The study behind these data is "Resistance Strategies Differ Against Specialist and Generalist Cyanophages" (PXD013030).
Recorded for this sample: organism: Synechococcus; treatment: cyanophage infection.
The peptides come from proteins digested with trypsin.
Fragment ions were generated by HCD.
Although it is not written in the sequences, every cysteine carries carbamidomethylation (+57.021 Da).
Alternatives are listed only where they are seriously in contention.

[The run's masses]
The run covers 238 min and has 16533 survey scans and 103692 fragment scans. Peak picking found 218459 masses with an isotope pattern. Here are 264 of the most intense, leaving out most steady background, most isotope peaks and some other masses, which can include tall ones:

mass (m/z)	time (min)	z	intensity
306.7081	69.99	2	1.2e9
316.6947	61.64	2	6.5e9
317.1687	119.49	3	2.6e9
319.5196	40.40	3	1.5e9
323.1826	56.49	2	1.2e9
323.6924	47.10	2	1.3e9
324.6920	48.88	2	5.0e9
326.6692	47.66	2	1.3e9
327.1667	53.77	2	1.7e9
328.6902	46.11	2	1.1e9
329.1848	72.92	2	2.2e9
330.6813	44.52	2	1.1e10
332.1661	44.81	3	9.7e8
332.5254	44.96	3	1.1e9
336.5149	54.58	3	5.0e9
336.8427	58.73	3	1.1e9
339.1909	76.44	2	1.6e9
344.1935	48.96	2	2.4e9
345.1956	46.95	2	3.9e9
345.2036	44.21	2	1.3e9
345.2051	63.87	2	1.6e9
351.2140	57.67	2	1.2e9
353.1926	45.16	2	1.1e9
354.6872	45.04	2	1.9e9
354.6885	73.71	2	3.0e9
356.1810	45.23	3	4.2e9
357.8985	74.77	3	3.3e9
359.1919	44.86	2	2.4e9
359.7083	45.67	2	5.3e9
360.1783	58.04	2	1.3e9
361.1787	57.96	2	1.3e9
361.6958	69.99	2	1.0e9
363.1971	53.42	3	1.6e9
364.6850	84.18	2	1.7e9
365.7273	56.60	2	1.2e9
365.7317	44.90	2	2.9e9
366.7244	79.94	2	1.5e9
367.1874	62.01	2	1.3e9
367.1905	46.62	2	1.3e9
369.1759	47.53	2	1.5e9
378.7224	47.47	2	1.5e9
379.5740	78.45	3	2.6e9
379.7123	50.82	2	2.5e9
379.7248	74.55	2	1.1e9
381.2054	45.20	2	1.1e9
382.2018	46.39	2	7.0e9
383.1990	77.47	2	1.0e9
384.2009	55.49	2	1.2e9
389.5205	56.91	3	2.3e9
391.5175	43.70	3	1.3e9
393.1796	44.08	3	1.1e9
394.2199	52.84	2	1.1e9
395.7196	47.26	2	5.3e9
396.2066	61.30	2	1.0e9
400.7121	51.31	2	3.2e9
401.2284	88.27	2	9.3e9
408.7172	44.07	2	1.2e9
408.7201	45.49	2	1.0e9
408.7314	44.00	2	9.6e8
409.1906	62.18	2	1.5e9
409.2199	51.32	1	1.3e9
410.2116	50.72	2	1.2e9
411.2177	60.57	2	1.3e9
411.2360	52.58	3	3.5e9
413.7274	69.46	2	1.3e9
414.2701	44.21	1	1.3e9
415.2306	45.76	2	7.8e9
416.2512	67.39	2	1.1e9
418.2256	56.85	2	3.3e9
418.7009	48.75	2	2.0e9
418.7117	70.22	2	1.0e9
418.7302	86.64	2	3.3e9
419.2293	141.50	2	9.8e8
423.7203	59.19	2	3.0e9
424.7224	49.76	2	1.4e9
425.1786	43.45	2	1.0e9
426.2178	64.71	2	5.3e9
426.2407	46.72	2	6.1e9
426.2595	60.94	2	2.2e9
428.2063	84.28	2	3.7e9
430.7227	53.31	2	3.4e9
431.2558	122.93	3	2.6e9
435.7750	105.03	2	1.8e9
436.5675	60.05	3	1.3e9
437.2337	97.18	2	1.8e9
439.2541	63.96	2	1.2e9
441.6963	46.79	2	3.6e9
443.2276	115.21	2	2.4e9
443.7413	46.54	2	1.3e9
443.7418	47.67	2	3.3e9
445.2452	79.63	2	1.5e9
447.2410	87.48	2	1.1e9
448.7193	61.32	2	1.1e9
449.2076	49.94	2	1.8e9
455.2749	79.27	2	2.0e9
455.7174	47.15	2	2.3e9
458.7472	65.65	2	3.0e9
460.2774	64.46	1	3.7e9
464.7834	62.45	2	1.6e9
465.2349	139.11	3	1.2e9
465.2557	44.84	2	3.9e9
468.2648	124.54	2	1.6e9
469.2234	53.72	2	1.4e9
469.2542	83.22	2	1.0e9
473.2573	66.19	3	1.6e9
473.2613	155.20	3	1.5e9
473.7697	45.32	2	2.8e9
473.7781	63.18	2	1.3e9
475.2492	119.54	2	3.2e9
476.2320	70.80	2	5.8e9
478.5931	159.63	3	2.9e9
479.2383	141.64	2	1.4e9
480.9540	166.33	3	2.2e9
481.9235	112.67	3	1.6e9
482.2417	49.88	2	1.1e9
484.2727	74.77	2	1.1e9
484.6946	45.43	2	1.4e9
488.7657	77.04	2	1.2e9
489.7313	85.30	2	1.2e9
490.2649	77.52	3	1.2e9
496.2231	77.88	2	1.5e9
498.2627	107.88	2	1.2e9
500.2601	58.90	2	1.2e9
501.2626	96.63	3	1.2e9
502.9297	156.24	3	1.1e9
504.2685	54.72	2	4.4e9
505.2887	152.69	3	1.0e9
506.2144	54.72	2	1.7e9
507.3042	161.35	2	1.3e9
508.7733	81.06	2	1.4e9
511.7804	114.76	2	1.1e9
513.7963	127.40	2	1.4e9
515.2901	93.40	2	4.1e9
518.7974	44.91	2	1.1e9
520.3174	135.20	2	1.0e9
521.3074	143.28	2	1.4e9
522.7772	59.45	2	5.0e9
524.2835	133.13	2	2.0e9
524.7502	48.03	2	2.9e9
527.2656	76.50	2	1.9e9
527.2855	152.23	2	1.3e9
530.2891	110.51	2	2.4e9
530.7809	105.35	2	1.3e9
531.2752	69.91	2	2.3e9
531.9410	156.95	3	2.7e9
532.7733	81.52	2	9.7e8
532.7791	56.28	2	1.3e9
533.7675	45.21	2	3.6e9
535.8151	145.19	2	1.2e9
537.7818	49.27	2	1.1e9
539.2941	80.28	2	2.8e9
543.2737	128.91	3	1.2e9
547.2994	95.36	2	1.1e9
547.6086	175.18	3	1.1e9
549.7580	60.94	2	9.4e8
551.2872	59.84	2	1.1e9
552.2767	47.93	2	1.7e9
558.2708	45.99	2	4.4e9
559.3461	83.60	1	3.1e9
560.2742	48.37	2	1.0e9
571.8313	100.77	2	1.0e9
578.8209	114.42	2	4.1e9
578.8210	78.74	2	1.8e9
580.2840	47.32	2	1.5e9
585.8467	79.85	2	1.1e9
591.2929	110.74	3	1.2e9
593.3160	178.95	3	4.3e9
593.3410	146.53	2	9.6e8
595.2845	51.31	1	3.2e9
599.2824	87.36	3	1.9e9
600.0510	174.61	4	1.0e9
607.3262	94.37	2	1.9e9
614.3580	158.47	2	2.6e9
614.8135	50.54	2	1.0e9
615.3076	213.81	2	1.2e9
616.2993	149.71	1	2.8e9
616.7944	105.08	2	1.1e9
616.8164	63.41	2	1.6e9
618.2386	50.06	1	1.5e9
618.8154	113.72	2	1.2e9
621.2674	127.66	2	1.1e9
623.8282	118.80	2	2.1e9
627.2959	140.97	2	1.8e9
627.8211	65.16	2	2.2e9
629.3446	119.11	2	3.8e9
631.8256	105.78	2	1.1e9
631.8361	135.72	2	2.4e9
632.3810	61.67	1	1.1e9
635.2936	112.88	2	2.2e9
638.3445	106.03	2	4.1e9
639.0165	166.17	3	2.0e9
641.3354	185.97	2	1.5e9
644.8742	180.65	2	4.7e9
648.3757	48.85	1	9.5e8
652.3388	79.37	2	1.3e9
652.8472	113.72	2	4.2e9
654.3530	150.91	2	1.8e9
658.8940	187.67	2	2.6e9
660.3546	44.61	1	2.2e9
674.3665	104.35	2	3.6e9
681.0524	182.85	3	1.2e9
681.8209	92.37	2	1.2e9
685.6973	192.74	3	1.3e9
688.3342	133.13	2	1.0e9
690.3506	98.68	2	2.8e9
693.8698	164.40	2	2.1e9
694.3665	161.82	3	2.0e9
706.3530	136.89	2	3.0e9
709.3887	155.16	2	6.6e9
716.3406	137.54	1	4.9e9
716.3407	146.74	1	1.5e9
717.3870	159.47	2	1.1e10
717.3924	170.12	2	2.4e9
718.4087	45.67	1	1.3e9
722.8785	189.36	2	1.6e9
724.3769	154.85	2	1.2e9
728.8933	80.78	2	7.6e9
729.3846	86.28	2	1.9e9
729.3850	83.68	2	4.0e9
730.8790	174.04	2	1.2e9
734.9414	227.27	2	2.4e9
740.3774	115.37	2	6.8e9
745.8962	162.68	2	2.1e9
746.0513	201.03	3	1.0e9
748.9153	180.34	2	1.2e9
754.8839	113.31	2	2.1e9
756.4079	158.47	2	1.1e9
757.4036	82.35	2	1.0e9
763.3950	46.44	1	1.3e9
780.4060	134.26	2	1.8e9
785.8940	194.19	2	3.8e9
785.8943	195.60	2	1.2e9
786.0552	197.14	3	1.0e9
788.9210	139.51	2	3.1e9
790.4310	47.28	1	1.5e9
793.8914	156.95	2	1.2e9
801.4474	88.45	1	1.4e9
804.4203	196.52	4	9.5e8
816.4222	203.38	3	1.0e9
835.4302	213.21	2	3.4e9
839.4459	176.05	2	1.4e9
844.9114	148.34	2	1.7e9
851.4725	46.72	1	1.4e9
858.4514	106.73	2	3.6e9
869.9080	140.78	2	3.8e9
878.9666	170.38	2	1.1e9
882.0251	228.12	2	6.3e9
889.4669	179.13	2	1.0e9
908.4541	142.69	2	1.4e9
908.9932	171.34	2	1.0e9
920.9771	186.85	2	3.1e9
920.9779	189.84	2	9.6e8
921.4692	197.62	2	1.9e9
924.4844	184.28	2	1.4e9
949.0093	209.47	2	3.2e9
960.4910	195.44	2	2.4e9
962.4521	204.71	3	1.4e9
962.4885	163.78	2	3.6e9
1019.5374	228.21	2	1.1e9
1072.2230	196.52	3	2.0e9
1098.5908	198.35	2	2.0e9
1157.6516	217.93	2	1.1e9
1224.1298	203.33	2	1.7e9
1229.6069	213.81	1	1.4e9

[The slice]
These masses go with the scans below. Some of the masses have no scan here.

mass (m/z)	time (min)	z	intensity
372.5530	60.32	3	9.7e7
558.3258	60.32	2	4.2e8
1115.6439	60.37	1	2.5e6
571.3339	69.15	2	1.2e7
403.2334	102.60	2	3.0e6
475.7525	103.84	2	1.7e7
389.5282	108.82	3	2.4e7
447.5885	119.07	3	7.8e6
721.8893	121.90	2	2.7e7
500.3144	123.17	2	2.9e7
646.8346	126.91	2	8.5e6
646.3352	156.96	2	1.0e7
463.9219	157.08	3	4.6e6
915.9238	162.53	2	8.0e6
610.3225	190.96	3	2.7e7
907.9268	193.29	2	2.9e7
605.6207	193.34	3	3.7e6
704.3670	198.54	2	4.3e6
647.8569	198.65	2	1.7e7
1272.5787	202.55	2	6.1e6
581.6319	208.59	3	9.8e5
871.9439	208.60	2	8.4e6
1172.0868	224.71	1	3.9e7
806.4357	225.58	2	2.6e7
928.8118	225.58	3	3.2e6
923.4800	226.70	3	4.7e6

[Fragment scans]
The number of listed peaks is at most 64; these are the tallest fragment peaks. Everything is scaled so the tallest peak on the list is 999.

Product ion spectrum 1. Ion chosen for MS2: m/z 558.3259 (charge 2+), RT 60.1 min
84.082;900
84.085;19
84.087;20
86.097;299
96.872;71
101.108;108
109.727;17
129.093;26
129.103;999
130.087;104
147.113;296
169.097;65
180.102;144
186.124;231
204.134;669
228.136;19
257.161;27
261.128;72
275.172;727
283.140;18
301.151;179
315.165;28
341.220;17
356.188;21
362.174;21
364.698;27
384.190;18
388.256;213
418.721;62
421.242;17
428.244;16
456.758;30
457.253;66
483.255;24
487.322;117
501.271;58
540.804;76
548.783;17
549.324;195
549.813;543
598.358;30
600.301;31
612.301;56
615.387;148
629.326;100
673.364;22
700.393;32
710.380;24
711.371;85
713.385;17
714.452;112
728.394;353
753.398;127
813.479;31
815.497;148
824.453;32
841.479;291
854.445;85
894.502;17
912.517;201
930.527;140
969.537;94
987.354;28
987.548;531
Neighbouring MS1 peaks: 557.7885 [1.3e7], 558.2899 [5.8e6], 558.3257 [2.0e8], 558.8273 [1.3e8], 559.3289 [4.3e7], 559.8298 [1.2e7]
Best match: KGDTVQVIAGK 99%
Assignments: 129.10: y1-H2O; 84.08: Imm-K-NH3; 275.17: y3; 204.13: y2; 549.81: p-NH3(2+); 987.55: y10; 728.39: b7; 86.10: Imm-L/I; 147.11: y1; 841.48: b8; 186.12: b2; 388.26: y4; 912.52: b9; 549.32: p-H2O(2+); 301.15: b3; 615.39: y6; 815.50: y8; 930.53: y9; 487.32: y5; 714.45: y7; 101.11: a1; 130.09: y1-NH3; 629.33: b6; 969.54: b10; 711.37: b7-NH3; 457.25: y9-NH3(2+); 169.10: b2-NH3; 501.27: b5; 612.30: b6-NH3; 824.45: b8-NH3; 813.48: a8; 598.36: y6-NH3; 456.76: b9(2+); 315.17: b6(2+); 364.70: b7(2+); 257.16: y3-H2O; 710.38: b7-H2O; 483.26: b5-H2O; 356.19: b7-NH3(2+); 228.14: internal-VQ; 283.14: b3-H2O; 384.19: b4-H2O; 341.22: internal-QVI; 894.50: b9-H2O; 421.24: b8(2+)

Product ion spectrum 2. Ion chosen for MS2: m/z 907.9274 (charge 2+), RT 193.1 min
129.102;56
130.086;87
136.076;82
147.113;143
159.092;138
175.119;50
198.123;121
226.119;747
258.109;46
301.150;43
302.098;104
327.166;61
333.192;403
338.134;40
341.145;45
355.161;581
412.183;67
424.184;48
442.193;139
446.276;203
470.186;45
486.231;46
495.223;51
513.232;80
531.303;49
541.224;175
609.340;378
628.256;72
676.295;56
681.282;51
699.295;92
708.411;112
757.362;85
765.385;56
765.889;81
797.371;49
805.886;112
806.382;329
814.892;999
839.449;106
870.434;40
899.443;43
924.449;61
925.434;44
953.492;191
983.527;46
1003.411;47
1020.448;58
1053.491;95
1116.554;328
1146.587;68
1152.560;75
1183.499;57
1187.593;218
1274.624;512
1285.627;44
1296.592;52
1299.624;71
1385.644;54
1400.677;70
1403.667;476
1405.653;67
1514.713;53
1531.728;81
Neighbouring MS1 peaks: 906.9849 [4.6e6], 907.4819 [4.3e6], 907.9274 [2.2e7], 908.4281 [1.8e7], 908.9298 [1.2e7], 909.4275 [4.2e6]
Best match: ADPQESAYNMVYLWK 99%
Assignments: 814.89: y13(2+); 226.12: internal-PQ; 355.16: internal-PQE; 1274.62: y10; 1403.67: y11; 333.19: y2; 609.34: y4; 806.38: y13-NH3(2+); 1116.55: y8; 1187.59: y9; 446.28: y3; 953.49: y7; 541.22: b5; 147.11: y1; 442.19: internal-PQES; 159.09: Imm-W; 198.12: internal-PQ-CO; 708.41: y5; 805.89: y13-H2O(2+); 839.45: y6; 699.30: b7; 130.09: y1-NH3; 757.36: y12-H2O(2+); 136.08: Imm-Y; 1531.73: y12; 513.23: a5; 628.26: b6; 412.18: b4; 129.10: y1-H2O; 676.30: internal-PQESAY; 1385.64: y11-H2O; 681.28: b7-H2O; 258.11: internal-QE; 470.19: internal-DPQE; 341.15: internal-DPQ

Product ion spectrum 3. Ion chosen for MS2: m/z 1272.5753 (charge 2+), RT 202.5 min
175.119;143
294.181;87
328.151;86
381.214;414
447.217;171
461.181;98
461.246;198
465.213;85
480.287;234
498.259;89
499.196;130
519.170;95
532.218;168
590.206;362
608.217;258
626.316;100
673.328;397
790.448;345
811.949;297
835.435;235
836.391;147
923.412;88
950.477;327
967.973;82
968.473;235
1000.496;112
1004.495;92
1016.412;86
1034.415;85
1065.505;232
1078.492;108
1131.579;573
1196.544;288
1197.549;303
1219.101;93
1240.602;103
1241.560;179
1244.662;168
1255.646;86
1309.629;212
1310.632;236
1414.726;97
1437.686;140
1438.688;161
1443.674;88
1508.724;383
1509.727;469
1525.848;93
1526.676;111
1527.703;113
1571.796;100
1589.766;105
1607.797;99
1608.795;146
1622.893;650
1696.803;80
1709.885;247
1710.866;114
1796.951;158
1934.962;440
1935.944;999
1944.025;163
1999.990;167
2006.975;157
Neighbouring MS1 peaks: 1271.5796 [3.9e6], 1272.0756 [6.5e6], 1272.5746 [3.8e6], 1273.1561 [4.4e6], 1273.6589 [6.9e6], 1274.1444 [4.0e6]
Best match: TGCSMAPETVAQLMDCPNVVSFK selected as M+2 95%
Assignments: 1509.73: y13+i; 381.21: y3; 1508.72: y13; 590.21: b6-H2O; 790.45: y7; 950.48: y8; 1197.55: y10+i; 1196.54: y10; 608.22: b6; 1310.63: y11+i; 968.47: y17(2+)+i; 480.29: y4; 1065.51: y9; 1309.63: y11; 1438.69: y12+i; 1608.80: y14+i; 1437.69: y12; 626.32: internal-PETVAQ; 1607.80: y14; 519.17: b5-H2O; 498.26: internal-PETVA; 294.18: y2; 1016.41: b10-H2O; 328.15: internal-PET; 967.97: y17(2+)

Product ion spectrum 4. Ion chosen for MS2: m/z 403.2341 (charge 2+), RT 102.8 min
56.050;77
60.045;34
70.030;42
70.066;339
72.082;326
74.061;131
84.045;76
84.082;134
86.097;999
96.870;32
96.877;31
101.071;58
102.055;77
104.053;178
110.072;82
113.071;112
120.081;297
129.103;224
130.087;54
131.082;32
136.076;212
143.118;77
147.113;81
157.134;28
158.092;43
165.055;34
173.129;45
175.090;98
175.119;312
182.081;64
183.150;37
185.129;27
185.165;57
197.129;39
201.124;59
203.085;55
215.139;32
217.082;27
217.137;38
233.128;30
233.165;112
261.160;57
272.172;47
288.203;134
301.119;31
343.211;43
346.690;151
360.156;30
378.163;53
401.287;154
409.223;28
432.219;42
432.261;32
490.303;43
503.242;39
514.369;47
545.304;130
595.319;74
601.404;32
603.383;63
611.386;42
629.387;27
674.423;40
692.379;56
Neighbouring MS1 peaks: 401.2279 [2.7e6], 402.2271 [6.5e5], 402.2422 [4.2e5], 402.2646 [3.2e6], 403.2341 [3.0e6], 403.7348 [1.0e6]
Best match: MALTTLR 98%
Assignments: 86.10: Imm-L/I; 175.12: y1; 104.05: Imm-M; 288.20: y2; 74.06: Imm-T; 175.09: a2; 603.38: y5; 203.09: b2; 158.09: y1-NH3; 490.30: y4; 674.42: y6

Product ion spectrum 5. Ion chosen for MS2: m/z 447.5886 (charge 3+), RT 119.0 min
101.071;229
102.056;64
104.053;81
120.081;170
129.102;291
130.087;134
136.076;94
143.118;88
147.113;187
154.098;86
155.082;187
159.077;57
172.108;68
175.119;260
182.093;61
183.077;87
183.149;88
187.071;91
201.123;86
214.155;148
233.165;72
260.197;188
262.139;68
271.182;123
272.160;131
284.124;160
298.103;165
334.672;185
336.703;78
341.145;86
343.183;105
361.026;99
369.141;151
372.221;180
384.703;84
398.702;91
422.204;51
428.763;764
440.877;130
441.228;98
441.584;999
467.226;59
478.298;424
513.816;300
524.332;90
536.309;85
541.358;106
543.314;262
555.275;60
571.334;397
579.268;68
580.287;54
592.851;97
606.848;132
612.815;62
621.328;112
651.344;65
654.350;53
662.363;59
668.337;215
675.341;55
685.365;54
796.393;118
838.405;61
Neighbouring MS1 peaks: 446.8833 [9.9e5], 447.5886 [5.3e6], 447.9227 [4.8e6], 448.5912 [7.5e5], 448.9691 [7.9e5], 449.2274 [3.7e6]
Best match: QADAVLAMPLRR 99%
Assignments: 441.58: p-H2O(3+); 428.76: y7(2+); 478.30: y8(2+); 571.33: y10(2+); 513.82: y9(2+); 175.12: y1; 101.07: a1; 372.22: y6(2+); 298.10: b3-NH3; 369.14: b4-NH3; 606.85: y11(2+); 271.18: y4(2+); 541.36: y4; 187.07: internal-AD; 524.33: y4-NH3; 183.08: b2-NH3; 104.05: Imm-M; 336.70: y5(2+); 172.11: a2; 651.34: b7-H2O; 182.09: b2-H2O; 467.23: b5-H2O; 159.08: internal-AD-CO

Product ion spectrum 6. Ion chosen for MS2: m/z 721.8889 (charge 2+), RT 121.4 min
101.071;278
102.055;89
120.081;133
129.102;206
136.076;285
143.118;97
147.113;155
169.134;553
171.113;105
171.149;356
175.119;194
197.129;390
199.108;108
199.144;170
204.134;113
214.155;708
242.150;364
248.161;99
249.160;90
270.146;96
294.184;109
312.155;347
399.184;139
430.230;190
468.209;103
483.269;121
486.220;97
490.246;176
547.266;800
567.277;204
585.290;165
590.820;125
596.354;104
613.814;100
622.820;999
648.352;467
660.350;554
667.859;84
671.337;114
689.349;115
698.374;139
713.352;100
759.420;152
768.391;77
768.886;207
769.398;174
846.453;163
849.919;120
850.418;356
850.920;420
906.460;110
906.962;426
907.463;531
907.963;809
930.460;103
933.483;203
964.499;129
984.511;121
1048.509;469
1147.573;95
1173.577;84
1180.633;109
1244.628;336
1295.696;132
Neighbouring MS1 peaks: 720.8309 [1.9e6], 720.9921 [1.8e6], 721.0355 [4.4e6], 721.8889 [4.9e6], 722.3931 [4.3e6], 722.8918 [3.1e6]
Best match: VVPVDSSVLGPM[Oxidation]AR 99%
Assignments: 622.82: y12(2+); 547.27: y5; 660.35: y6; 1048.51: y10; 171.15: a2; 312.16: internal-PVD; 1244.63: y12; 933.48: y9; 175.12: y1; 490.25: y4; 199.14: b2; 585.29: internal-PVDSSV; 846.45: y8; 759.42: y7; 399.18: internal-PVDS; 590.82: y12-CH4SO(2+); 984.51: y10-CH4SO; 483.27: y5-CH4SO; 1180.63: y12-CH4SO; 596.35: y6-CH4SO; 613.81: y12-H2O(2+); 486.22: internal-PVDSS; 1147.57: y11

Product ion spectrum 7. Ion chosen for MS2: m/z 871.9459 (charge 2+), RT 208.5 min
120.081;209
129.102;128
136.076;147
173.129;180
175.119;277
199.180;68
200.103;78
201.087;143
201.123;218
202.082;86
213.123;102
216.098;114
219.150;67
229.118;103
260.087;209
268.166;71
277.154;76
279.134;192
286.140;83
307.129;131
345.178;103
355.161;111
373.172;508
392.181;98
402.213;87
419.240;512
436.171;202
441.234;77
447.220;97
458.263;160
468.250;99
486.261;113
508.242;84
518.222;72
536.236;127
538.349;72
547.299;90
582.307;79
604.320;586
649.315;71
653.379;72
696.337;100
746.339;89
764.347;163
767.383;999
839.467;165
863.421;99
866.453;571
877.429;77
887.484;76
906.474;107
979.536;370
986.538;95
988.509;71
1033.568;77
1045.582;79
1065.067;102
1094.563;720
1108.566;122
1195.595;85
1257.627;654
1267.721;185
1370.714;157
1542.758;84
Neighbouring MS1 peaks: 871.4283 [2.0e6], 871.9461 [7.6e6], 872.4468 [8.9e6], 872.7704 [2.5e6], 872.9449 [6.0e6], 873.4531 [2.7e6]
Best match: LSGDLYDLVYGQPFR 99%
Assignments: 767.38: y6; 1094.56: y9; 1257.63: y10; 604.32: y5; 866.45: y7; 419.24: y3; 373.17: b4; 979.54: y8; 175.12: y1; 201.12: b2; 260.09: internal-SGD; 120.08: Imm-F; 173.13: a2; 764.35: b7; 458.26: a5; 1370.71: y11; 136.08: Imm-Y; 486.26: b5; 355.16: b4-H2O; 229.12: internal-DL; 345.18: a4; 468.25: b5-H2O; 863.42: p-NH3(2+); 392.18: internal-DLY; 547.30: y4; 746.34: b7-H2O; 402.21: y3-NH3; 1542.76: y13; 286.14: internal-GDL; 877.43: b8; 277.15: internal-LY; 649.32: b6

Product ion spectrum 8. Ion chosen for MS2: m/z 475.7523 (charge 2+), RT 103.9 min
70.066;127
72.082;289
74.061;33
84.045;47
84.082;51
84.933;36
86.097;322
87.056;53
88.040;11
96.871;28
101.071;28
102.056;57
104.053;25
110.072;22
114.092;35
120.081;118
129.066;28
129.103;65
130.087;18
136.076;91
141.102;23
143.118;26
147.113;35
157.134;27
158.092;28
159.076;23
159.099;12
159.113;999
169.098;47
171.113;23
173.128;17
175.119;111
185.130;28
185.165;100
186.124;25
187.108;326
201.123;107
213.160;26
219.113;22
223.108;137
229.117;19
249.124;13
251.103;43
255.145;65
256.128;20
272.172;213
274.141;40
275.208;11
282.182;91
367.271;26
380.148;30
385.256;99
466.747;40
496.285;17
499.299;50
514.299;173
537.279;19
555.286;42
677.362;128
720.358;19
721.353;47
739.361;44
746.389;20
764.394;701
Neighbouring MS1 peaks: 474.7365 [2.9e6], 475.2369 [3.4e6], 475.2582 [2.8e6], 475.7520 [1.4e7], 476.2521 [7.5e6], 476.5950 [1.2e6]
Best match: SVSYELPR 99%
Assignments: 159.11: a2; 764.39: y6; 187.11: b2; 86.10: Imm-L/I; 72.08: Imm-V; 272.17: y2; 514.30: y4; 223.11: internal-SY-CO; 677.36: y5; 70.07: Imm-P; 175.12: y1; 385.26: y3; 136.08: Imm-Y; 255.15: y2-NH3; 102.06: Imm-E; 84.05: Imm-E-H2O; 169.10: b2-H2O; 251.10: internal-SY; 466.75: p-H2O(2+); 274.14: b3; 380.15: internal-SYE; 158.09: y1-NH3; 746.39: y6-H2O; 256.13: b3-H2O; 496.29: y4-H2O

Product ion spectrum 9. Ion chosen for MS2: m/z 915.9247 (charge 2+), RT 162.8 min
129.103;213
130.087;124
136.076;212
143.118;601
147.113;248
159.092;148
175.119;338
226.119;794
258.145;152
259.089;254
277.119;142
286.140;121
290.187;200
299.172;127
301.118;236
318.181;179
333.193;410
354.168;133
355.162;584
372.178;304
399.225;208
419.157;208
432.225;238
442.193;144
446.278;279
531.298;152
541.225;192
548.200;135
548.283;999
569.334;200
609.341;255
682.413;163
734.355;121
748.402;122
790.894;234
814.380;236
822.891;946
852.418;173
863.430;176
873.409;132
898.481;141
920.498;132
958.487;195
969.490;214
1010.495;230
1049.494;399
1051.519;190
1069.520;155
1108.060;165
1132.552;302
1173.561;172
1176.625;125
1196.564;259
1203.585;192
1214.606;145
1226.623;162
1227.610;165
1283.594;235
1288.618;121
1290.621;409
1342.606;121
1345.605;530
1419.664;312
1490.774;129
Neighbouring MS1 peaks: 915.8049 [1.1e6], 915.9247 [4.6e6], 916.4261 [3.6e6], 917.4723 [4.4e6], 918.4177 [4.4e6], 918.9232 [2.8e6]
Compared with scan 2, this peptide measures about 15.99 Da heavier. The peaks in common include that scan's b5, y1, y2, y3 and y4. Shifted by that mass: that scan's y7 to 969.49, y8 to 1132.55, y9 to 1203.59, y10 to 1290.62, y11 to 1419.66.
Best match: ADPQESAYNM[Oxidation]VYLWK 99%
Assignments: 822.89: y13(2+); 355.16: internal-PQE; 333.19: y2; 1290.62: y10; 1419.66: y11; 1132.55: y8; 446.28: y3; 609.34: y4; 147.11: y1; 814.38: y13-NH3(2+); 790.89: y13-CH4SO(2+); 969.49: y7; 129.10: y1-H2O; 136.08: Imm-Y; 1203.59: y9; 541.23: b5; 1226.62: y10-CH4SO; 159.09: Imm-W; 442.19: internal-PQES; 130.09: y1-NH3

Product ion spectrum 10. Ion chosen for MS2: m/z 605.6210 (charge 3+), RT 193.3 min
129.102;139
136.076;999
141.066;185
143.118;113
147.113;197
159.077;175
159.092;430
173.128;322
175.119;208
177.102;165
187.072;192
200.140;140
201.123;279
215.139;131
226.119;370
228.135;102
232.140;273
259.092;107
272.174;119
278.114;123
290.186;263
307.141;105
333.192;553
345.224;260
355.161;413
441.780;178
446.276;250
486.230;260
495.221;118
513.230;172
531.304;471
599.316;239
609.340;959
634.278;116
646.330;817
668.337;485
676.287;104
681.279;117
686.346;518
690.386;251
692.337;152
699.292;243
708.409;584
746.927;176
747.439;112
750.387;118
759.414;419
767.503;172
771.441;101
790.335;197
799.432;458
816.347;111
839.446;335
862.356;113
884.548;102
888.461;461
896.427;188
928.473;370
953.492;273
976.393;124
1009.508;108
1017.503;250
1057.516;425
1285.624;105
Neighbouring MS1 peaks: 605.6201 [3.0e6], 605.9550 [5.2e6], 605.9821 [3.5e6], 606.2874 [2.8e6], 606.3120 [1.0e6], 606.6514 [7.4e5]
The same neutral mass as scan 2, in a different charge state and at about the same time. Recurring here: that scan's b7, y1, y2, y3, y4, y5, y6 and y7.
Best match: ADPQESAYNMVYLWK 99%
Assignments: 136.08: Imm-Y; 609.34: y4; 708.41: y5; 333.19: y2; 159.09: Imm-W; 355.16: internal-PQE; 839.45: y6; 953.49: y7; 446.28: y3; 699.29: b7; 147.11: y1; 187.07: b2; 159.08: a2; 513.23: internal-PQESA; 129.10: y1-H2O; 976.39: b9; 681.28: b7-H2O; 862.36: b8

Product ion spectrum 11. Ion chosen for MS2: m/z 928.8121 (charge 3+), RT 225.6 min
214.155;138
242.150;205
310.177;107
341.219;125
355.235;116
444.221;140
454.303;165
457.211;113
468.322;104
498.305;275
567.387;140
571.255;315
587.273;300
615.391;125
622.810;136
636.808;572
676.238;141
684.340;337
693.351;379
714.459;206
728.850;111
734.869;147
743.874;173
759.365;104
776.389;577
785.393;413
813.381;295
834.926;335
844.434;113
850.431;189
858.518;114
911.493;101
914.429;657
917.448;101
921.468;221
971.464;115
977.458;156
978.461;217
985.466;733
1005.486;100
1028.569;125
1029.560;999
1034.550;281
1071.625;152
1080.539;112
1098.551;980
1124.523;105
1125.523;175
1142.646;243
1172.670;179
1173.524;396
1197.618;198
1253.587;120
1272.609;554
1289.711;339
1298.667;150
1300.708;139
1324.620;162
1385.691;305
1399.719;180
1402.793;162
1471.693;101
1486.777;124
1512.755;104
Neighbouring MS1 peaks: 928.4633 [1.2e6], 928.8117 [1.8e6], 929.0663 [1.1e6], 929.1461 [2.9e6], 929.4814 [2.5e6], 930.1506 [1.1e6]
Best match: IRDIPSSSDSDVITTVIATEINM[Oxidation]YK 90%
Assignments: 1098.55: y9; 985.47: y8; 914.43: y7; 636.81: b12(2+); 1272.61: b12; 785.39: b15-H2O(2+); 693.35: b13(2+); 684.34: y5; 834.93: b16-H2O(2+); 571.26: y4; 1385.69: b13; 587.27: b11(2+); 813.38: y6; 1034.55: y9-CH4SO; 498.31: b4; 921.47: y8-CH4SO; 1197.62: y10; 850.43: y7-CH4SO; 1399.72: y12; 743.87: b14(2+); 1298.67: y11; 734.87: b14-H2O(2+); 457.21: y3; 1080.54: y9-H2O; 310.18: y2

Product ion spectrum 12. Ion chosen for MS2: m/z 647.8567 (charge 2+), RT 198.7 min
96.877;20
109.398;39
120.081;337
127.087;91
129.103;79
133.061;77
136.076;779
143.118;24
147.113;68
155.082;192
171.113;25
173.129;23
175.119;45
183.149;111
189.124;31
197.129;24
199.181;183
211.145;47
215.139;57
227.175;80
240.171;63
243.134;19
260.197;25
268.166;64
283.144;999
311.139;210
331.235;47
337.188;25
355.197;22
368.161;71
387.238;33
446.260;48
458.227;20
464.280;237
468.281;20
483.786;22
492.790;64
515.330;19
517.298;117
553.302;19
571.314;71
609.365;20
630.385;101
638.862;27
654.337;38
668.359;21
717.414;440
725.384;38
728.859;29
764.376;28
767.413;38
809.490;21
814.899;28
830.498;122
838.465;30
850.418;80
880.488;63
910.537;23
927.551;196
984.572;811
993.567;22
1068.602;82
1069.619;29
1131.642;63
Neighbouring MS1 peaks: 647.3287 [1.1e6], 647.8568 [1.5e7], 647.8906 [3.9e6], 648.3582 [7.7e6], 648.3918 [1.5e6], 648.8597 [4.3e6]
Best match: YFGPISLADALK 99%
Assignments: 283.14: a2; 984.57: y10; 136.08: Imm-Y; 717.41: y7; 120.08: Imm-F; 464.28: y9(2+); 311.14: b2; 927.55: y9; 155.08: internal-GP; 830.50: y8; 517.30: y5; 183.15: internal-PI-CO; 630.39: y6; 127.09: internal-GP-CO; 129.10: y1-H2O; 368.16: b3; 147.11: y1; 268.17: internal-GPI; 492.79: y10(2+); 1131.64: y11; 446.26: y4; 331.24: y3; 211.15: internal-PI; 260.20: y2; 483.79: y10-H2O(2+); 355.20: internal-GPIS

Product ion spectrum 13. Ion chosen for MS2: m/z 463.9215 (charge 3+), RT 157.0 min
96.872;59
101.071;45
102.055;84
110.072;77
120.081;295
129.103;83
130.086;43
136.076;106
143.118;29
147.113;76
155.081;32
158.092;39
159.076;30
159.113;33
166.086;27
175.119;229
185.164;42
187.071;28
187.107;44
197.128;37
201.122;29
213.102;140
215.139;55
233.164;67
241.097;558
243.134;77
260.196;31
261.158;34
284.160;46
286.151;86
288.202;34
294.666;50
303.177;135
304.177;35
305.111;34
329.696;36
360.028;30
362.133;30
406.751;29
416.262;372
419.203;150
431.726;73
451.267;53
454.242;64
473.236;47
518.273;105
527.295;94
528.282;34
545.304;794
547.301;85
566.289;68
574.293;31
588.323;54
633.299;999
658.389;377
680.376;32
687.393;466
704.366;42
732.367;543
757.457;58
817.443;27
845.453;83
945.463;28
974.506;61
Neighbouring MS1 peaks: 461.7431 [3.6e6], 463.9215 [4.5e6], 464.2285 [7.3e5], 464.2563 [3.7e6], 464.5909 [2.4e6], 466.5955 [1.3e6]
Best match: RFDVDVLELQR 99%
Assignments: 633.30: b5; 545.30: y4; 732.37: b6; 658.39: y5; 416.26: y3; 120.08: Imm-F; 175.12: y1; 419.20: b3; 303.18: y2; 518.27: b4; 527.30: y4-H2O; 286.15: y2-NH3; 102.06: Imm-E; 845.45: b7; 243.13: internal-LE; 757.46: y6; 215.14: internal-LE-CO; 101.07: Imm-Q; 158.09: y1-NH3; 329.70: y5(2+); 304.18: b2; 528.28: y4-NH3

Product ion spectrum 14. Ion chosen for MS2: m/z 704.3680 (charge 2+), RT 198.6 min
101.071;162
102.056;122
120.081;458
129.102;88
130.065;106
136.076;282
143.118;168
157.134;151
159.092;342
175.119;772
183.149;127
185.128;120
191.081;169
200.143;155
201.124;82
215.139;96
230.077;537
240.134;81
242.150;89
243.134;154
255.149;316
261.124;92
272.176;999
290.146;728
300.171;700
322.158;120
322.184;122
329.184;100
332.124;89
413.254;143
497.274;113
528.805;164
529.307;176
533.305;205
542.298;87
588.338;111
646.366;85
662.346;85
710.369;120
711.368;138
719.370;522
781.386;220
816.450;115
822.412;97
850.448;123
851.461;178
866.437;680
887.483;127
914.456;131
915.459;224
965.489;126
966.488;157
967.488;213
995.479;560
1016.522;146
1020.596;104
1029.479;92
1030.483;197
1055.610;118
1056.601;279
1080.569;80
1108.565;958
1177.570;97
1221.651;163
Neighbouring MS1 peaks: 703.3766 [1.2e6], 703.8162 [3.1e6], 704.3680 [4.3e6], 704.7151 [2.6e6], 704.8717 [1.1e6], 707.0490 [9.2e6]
Best match: WLLEFGEGTLSR 99%
Assignments: 272.18: a2; 1108.57: y10; 175.12: y1; 300.17: b2; 866.44: y8; 995.48: y9; 719.37: y7; 120.08: Imm-F; 159.09: Imm-W; 533.31: y5; 1221.65: y11; 243.13: internal-LE; 413.25: b3; 102.06: Imm-E; 215.14: internal-TL; 542.30: b4; 662.35: y6; 201.12: internal-LS

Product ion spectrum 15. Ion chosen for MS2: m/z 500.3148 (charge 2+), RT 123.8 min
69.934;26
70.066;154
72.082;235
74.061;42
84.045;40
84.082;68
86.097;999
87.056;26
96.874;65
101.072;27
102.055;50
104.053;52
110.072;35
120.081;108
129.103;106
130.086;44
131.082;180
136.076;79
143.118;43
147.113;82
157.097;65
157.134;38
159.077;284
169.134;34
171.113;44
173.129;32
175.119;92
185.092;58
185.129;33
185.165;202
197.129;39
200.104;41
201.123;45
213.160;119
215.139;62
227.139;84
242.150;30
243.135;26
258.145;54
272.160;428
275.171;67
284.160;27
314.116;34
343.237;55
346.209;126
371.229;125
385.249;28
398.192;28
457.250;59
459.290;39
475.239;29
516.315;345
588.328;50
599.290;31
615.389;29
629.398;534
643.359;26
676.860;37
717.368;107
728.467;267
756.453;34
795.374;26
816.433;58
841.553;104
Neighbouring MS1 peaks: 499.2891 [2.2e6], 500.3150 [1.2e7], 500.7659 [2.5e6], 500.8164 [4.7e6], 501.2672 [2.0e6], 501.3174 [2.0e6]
Best match: SALVLGIAQK 99%
Assignments: 86.10: Imm-L/I; 629.40: y6; 272.16: b3; 516.32: y5; 159.08: b2; 728.47: y7; 72.08: Imm-V; 185.17: internal-LV-CO; 131.08: a2; 346.21: y3; 371.23: b4; 213.16: internal-LV; 129.10: y1-H2O; 841.55: y8; 147.11: y1; 84.08: Imm-K-NH3; 275.17: y2; 258.15: y2-NH3; 130.09: y1-NH3; 171.11: internal-LG; 143.12: internal-LG-CO; 200.10: internal-AQ; 84.05: Imm-Q-NH3; 459.29: y4; 157.13: internal-AL-CO; 185.13: internal-AL; 242.15: internal-GIA; 101.07: Imm-Q

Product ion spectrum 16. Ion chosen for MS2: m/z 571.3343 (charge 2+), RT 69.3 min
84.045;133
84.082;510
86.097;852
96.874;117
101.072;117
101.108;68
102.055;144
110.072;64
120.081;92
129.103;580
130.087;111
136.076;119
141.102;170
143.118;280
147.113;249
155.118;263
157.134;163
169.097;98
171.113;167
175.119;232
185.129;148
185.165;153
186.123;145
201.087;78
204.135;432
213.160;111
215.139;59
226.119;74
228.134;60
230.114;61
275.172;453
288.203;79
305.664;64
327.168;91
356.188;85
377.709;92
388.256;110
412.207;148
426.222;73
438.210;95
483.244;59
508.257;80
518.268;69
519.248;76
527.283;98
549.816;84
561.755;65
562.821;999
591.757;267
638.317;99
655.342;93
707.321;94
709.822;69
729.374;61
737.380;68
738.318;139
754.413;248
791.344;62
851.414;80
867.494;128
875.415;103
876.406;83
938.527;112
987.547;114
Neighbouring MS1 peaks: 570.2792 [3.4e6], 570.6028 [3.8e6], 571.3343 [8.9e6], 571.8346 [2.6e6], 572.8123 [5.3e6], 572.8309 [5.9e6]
Compared with scan 1, this peptide measures about 26.02 Da heavier. Recurring here: scan 1's y1, y2, y3, y4 and y10. Shifted by that mass, divided by the ion's charge: scan 1's b3 to 327.17, b5 to 527.28, b6 to 655.34, b7 to 754.41, b7(2+) to 377.71.
Best match: [Delta:H(2)C(2)]-KGDTVQVIAGK 85%
Assignments: 562.82: p-NH3(2+); 86.10: Imm-L/I; 129.10: y1-H2O; 84.08: Imm-K-NH3; 275.17: y3; 204.14: y2; 155.12: b1; 147.11: y1; 754.41: b7; 157.13: internal-IA-CO; 185.17: internal-VI-CO; 185.13: internal-IA; 186.12: y2-H2O; 84.05: Imm-Q-NH3; 867.49: b8; 101.07: Imm-Q; 987.55: y10; 938.53: b9; 213.16: internal-VI; 130.09: y1-NH3; 388.26: y4; 638.32: b6-NH3; 527.28: b5; 655.34: b6; 377.71: b7(2+); 327.17: b3; 737.38: b7-NH3; 101.11: Imm-K; 228.13: internal-VQ

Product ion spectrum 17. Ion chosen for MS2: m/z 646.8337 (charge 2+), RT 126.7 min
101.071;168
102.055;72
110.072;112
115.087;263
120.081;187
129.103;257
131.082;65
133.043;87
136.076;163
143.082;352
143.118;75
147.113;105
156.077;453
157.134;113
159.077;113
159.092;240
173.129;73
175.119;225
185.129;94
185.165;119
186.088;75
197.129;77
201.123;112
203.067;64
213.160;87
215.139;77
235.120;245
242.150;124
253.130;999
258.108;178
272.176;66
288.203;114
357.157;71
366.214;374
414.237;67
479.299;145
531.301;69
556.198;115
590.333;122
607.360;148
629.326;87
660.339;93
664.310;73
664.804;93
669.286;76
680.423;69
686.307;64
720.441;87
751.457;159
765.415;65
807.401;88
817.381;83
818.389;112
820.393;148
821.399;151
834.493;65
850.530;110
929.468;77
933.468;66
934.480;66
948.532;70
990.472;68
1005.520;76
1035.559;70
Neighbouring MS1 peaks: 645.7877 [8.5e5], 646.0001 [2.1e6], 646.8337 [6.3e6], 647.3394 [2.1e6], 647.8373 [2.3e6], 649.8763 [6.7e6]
Best match: AADSNNLQILPH 99%
Assignments: 253.13: y2; 156.08: y1; 366.21: y3; 143.08: b2; 115.09: a2; 235.12: y2-H2O; 258.11: b3; 101.07: Imm-Q; 607.36: y5; 479.30: y4; 242.15: internal-LQ; 590.33: y5-NH3; 556.20: b6-NH3; 110.07: Imm-H; 720.44: y6; 669.29: b7-NH3; 1035.56: y9; 948.53: y8; 834.49: y7; 203.07: internal-DS; 686.31: b7

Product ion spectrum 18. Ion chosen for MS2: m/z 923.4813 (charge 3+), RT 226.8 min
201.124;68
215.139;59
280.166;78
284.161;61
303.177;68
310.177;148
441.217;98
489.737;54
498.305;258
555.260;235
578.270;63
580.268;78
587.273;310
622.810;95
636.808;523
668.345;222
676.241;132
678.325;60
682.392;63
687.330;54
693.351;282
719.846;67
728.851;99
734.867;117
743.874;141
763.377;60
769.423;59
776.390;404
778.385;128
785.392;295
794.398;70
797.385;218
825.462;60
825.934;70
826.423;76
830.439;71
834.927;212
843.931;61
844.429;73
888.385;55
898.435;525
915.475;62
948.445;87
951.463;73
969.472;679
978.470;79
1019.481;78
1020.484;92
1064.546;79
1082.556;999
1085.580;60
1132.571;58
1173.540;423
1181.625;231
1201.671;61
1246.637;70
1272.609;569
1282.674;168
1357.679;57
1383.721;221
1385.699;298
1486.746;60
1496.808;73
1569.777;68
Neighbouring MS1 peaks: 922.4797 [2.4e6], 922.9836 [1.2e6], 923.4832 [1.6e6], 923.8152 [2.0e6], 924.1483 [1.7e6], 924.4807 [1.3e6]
Relative to scan 11, the neutral mass is about 15.99 Da lighter. Recurring here: that scan's b4, b11(2+), b12, b12(2+), b13, b13(2+), b14(2+) and y2. Moved by the same mass: scan 11's y3 to 441.22, y4 to 555.26, y5 to 668.35, y6 to 797.39, y7 to 898.44.
Best match: IRDIPSSSDSDVITTVIATEINMYK 90%
Assignments: 1082.56: y9; 969.47: y8; 1272.61: b12; 898.44: y7; 636.81: b12(2+); 1173.54: b11; 587.27: b11(2+); 1385.70: b13; 785.39: b15-H2O(2+); 693.35: b13(2+); 498.31: b4; 555.26: y4; 1181.63: y10; 668.35: y5; 1383.72: y12; 797.39: y6; 834.93: b16-H2O(2+); 1282.67: y11; 310.18: y2; 743.87: b14(2+); 734.87: b14-H2O(2+); 441.22: y3; 1064.55: y9-H2O; 951.46: y8-H2O; 844.43: b16(2+)+i; 1496.81: y13; 794.40: b15(2+); 201.12: internal-TV; 1569.78: b15-H2O; 682.39: b6; 578.27: b11-H2O(2+); 843.93: b16(2+); 1486.75: b14; 215.14: internal-IT; 769.42: b7

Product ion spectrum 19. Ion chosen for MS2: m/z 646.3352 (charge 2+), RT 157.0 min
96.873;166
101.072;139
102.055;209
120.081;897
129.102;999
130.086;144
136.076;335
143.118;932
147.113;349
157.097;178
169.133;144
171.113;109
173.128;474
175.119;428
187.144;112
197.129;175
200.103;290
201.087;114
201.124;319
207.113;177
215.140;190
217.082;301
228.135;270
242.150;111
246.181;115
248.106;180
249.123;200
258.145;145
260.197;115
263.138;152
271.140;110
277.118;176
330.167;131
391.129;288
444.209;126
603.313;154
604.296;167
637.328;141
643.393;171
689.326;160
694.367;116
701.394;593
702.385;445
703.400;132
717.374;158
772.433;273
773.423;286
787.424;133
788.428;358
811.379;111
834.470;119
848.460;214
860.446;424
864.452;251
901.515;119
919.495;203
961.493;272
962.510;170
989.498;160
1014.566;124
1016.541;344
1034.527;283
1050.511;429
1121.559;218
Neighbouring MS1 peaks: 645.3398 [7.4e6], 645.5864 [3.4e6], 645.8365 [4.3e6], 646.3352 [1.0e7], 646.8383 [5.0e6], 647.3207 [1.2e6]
Best match: TDLTSAVEEAVR selected as M+1 99%
Assignments: 702.39: y6; 175.12: y1; 860.45: y8; 217.08: b2; 773.42: y7; 961.49: y9; 102.06: Imm-E; 603.31: y5; 637.33: p-NH3(2+); 330.17: b3

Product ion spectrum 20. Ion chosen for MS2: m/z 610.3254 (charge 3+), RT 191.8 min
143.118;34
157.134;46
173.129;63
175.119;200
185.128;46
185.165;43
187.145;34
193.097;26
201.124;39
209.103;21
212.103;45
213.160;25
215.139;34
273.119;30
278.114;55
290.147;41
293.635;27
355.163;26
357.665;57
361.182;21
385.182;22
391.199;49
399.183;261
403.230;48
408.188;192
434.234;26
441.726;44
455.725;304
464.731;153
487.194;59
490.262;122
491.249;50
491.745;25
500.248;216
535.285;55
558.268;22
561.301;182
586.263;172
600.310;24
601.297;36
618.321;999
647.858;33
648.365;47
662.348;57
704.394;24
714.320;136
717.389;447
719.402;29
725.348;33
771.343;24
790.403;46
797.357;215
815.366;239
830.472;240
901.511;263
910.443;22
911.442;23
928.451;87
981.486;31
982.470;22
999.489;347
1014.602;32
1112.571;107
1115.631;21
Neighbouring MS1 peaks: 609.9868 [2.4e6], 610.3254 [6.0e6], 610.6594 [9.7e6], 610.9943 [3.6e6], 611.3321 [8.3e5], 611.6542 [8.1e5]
Best match: HADYVQTLALVGASLDR 99%
Assignments: 618.32: y6; 717.39: y7; 999.49: b9; 455.73: b8-H2O(2+); 901.51: y9; 399.18: b7-H2O(2+); 830.47: y8; 815.37: b7; 500.25: b9(2+); 797.36: b7-H2O; 175.12: y1; 408.19: b7(2+); 561.30: y5; 586.26: b5; 464.73: b8(2+); 714.32: b6; 490.26: y4; 1112.57: b10; 928.45: b8; 173.13: internal-SL-CO; 487.19: b4; 357.67: b6(2+); 391.20: internal-YVQ; 403.23: y3; 185.13: internal-LA; 157.13: internal-LA-CO; 185.17: internal-LV-CO; 290.15: y2; 201.12: internal-SL; 601.30: y6-NH3; 187.15: internal-TL-CO; 215.14: internal-TL; 1014.60: y10; 981.49: b9-H2O; 273.12: y2-NH3; 293.64: b5(2+); 213.16: internal-LV; 600.31: y6-H2O; 911.44: b8-H2O+i; 982.47: b9-NH3; 558.27: a5; 910.44: b8-H2O; 209.10: b2

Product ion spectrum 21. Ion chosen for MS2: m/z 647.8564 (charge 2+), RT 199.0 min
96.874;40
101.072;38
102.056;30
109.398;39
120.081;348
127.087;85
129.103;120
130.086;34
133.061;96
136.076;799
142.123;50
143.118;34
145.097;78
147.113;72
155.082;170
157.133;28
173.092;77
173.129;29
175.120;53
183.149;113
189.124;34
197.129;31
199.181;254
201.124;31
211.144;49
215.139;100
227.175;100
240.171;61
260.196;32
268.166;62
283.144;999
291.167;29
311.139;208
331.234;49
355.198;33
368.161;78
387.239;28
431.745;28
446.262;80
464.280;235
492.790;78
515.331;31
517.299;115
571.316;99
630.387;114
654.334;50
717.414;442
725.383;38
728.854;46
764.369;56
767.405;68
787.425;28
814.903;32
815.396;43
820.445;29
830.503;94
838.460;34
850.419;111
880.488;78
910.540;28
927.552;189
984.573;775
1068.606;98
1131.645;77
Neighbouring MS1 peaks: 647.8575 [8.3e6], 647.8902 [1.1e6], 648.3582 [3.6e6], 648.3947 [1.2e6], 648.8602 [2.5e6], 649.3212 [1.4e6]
Same precursor as scan 12 and at about the same time. Recurring here: scan 12's y6, y7, y8, y9, y9(2+), y10, y10(2+) and y11.
Best match: YFGPISLADALK 99%
Assignments: 283.14: a2; 136.08: Imm-Y; 984.57: y10; 717.41: y7; 120.08: Imm-F; 464.28: y9(2+); 311.14: b2; 927.55: y9; 155.08: internal-GP; 129.10: y1-H2O; 517.30: y5; 630.39: y6; 183.15: internal-PI-CO; 830.50: y8; 127.09: internal-GP-CO; 446.26: y4; 368.16: b3; 492.79: y10(2+); 1131.65: y11; 147.11: y1; 268.17: internal-GPI; 211.14: internal-PI; 331.23: y3; 130.09: y1-NH3; 355.20: internal-GPIS; 260.20: y2; 201.12: internal-IS; 173.13: internal-IS-CO

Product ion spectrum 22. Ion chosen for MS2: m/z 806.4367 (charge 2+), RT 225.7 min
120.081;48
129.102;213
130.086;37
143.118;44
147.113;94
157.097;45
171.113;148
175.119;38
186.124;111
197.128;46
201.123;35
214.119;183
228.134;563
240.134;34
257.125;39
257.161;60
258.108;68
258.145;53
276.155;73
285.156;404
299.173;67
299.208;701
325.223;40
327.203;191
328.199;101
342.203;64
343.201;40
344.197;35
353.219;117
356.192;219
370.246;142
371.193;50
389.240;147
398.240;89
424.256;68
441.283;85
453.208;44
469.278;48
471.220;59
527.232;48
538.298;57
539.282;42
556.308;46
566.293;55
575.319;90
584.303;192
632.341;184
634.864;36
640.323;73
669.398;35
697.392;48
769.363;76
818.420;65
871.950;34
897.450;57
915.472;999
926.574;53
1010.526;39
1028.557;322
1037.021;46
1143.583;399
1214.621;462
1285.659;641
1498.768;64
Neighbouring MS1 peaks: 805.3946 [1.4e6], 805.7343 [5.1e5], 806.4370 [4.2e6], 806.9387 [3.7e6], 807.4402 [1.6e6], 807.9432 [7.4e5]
Best match: IGGVAADLPWGWLEK 90%
Assignments: 915.47: y7; 299.21: a4; 1285.66: y11; 228.13: b3; 1214.62: y10; 285.16: internal-GGVA; 1143.58: y9; 1028.56: y8; 129.10: y1-H2O; 584.30: b7; 327.20: b4; 632.34: y5; 214.12: internal-GGV; 171.11: b2; 389.24: y3; 370.25: a5; 147.11: y1; 575.32: y4; 398.24: b5; 441.28: a6; 769.36: internal-PWGWLE; 640.32: internal-PWGWL; 276.16: y2; 258.11: internal-AAD; 299.17: internal-GVAA; 818.42: y6; 1498.77: y14; 566.29: b7-H2O; 258.15: y2-H2O; 371.19: internal-AADL; 697.39: b8; 469.28: b6; 556.31: a7; 157.10: internal-GV; 143.12: a2; 130.09: y1-NH3; 669.40: a8

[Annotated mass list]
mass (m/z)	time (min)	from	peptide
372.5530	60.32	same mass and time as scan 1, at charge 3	KGDTVQVIAGK
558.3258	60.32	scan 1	KGDTVQVIAGK
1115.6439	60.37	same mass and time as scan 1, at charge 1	KGDTVQVIAGK
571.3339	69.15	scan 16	[Delta:H(2)C(2)]-KGDTVQVIAGK
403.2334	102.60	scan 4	MALTTLR
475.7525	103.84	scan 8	SVSYELPR
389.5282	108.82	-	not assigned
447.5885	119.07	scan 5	QADAVLAMPLRR
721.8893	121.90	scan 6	VVPVDSSVLGPM[Oxidation]AR
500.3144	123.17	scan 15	SALVLGIAQK
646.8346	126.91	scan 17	AADSNNLQILPH
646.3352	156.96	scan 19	TDLTSAVEEAVR selected as M+1
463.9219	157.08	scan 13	RFDVDVLELQR
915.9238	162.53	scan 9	ADPQESAYNM[Oxidation]VYLWK
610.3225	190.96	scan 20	HADYVQTLALVGASLDR
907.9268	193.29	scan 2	ADPQESAYNMVYLWK
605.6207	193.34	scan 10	ADPQESAYNMVYLWK
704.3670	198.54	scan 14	WLLEFGEGTLSR
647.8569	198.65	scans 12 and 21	YFGPISLADALK
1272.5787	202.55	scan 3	TGCSMAPETVAQLMDCPNVVSFK selected as M+2
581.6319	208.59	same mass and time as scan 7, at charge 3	LSGDLYDLVYGQPFR
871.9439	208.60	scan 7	LSGDLYDLVYGQPFR
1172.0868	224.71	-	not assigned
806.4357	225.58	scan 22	IGGVAADLPWGWLEK
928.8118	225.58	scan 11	IRDIPSSSDSDVITTVIATEINM[Oxidation]YK
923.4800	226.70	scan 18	IRDIPSSSDSDVITTVIATEINMYK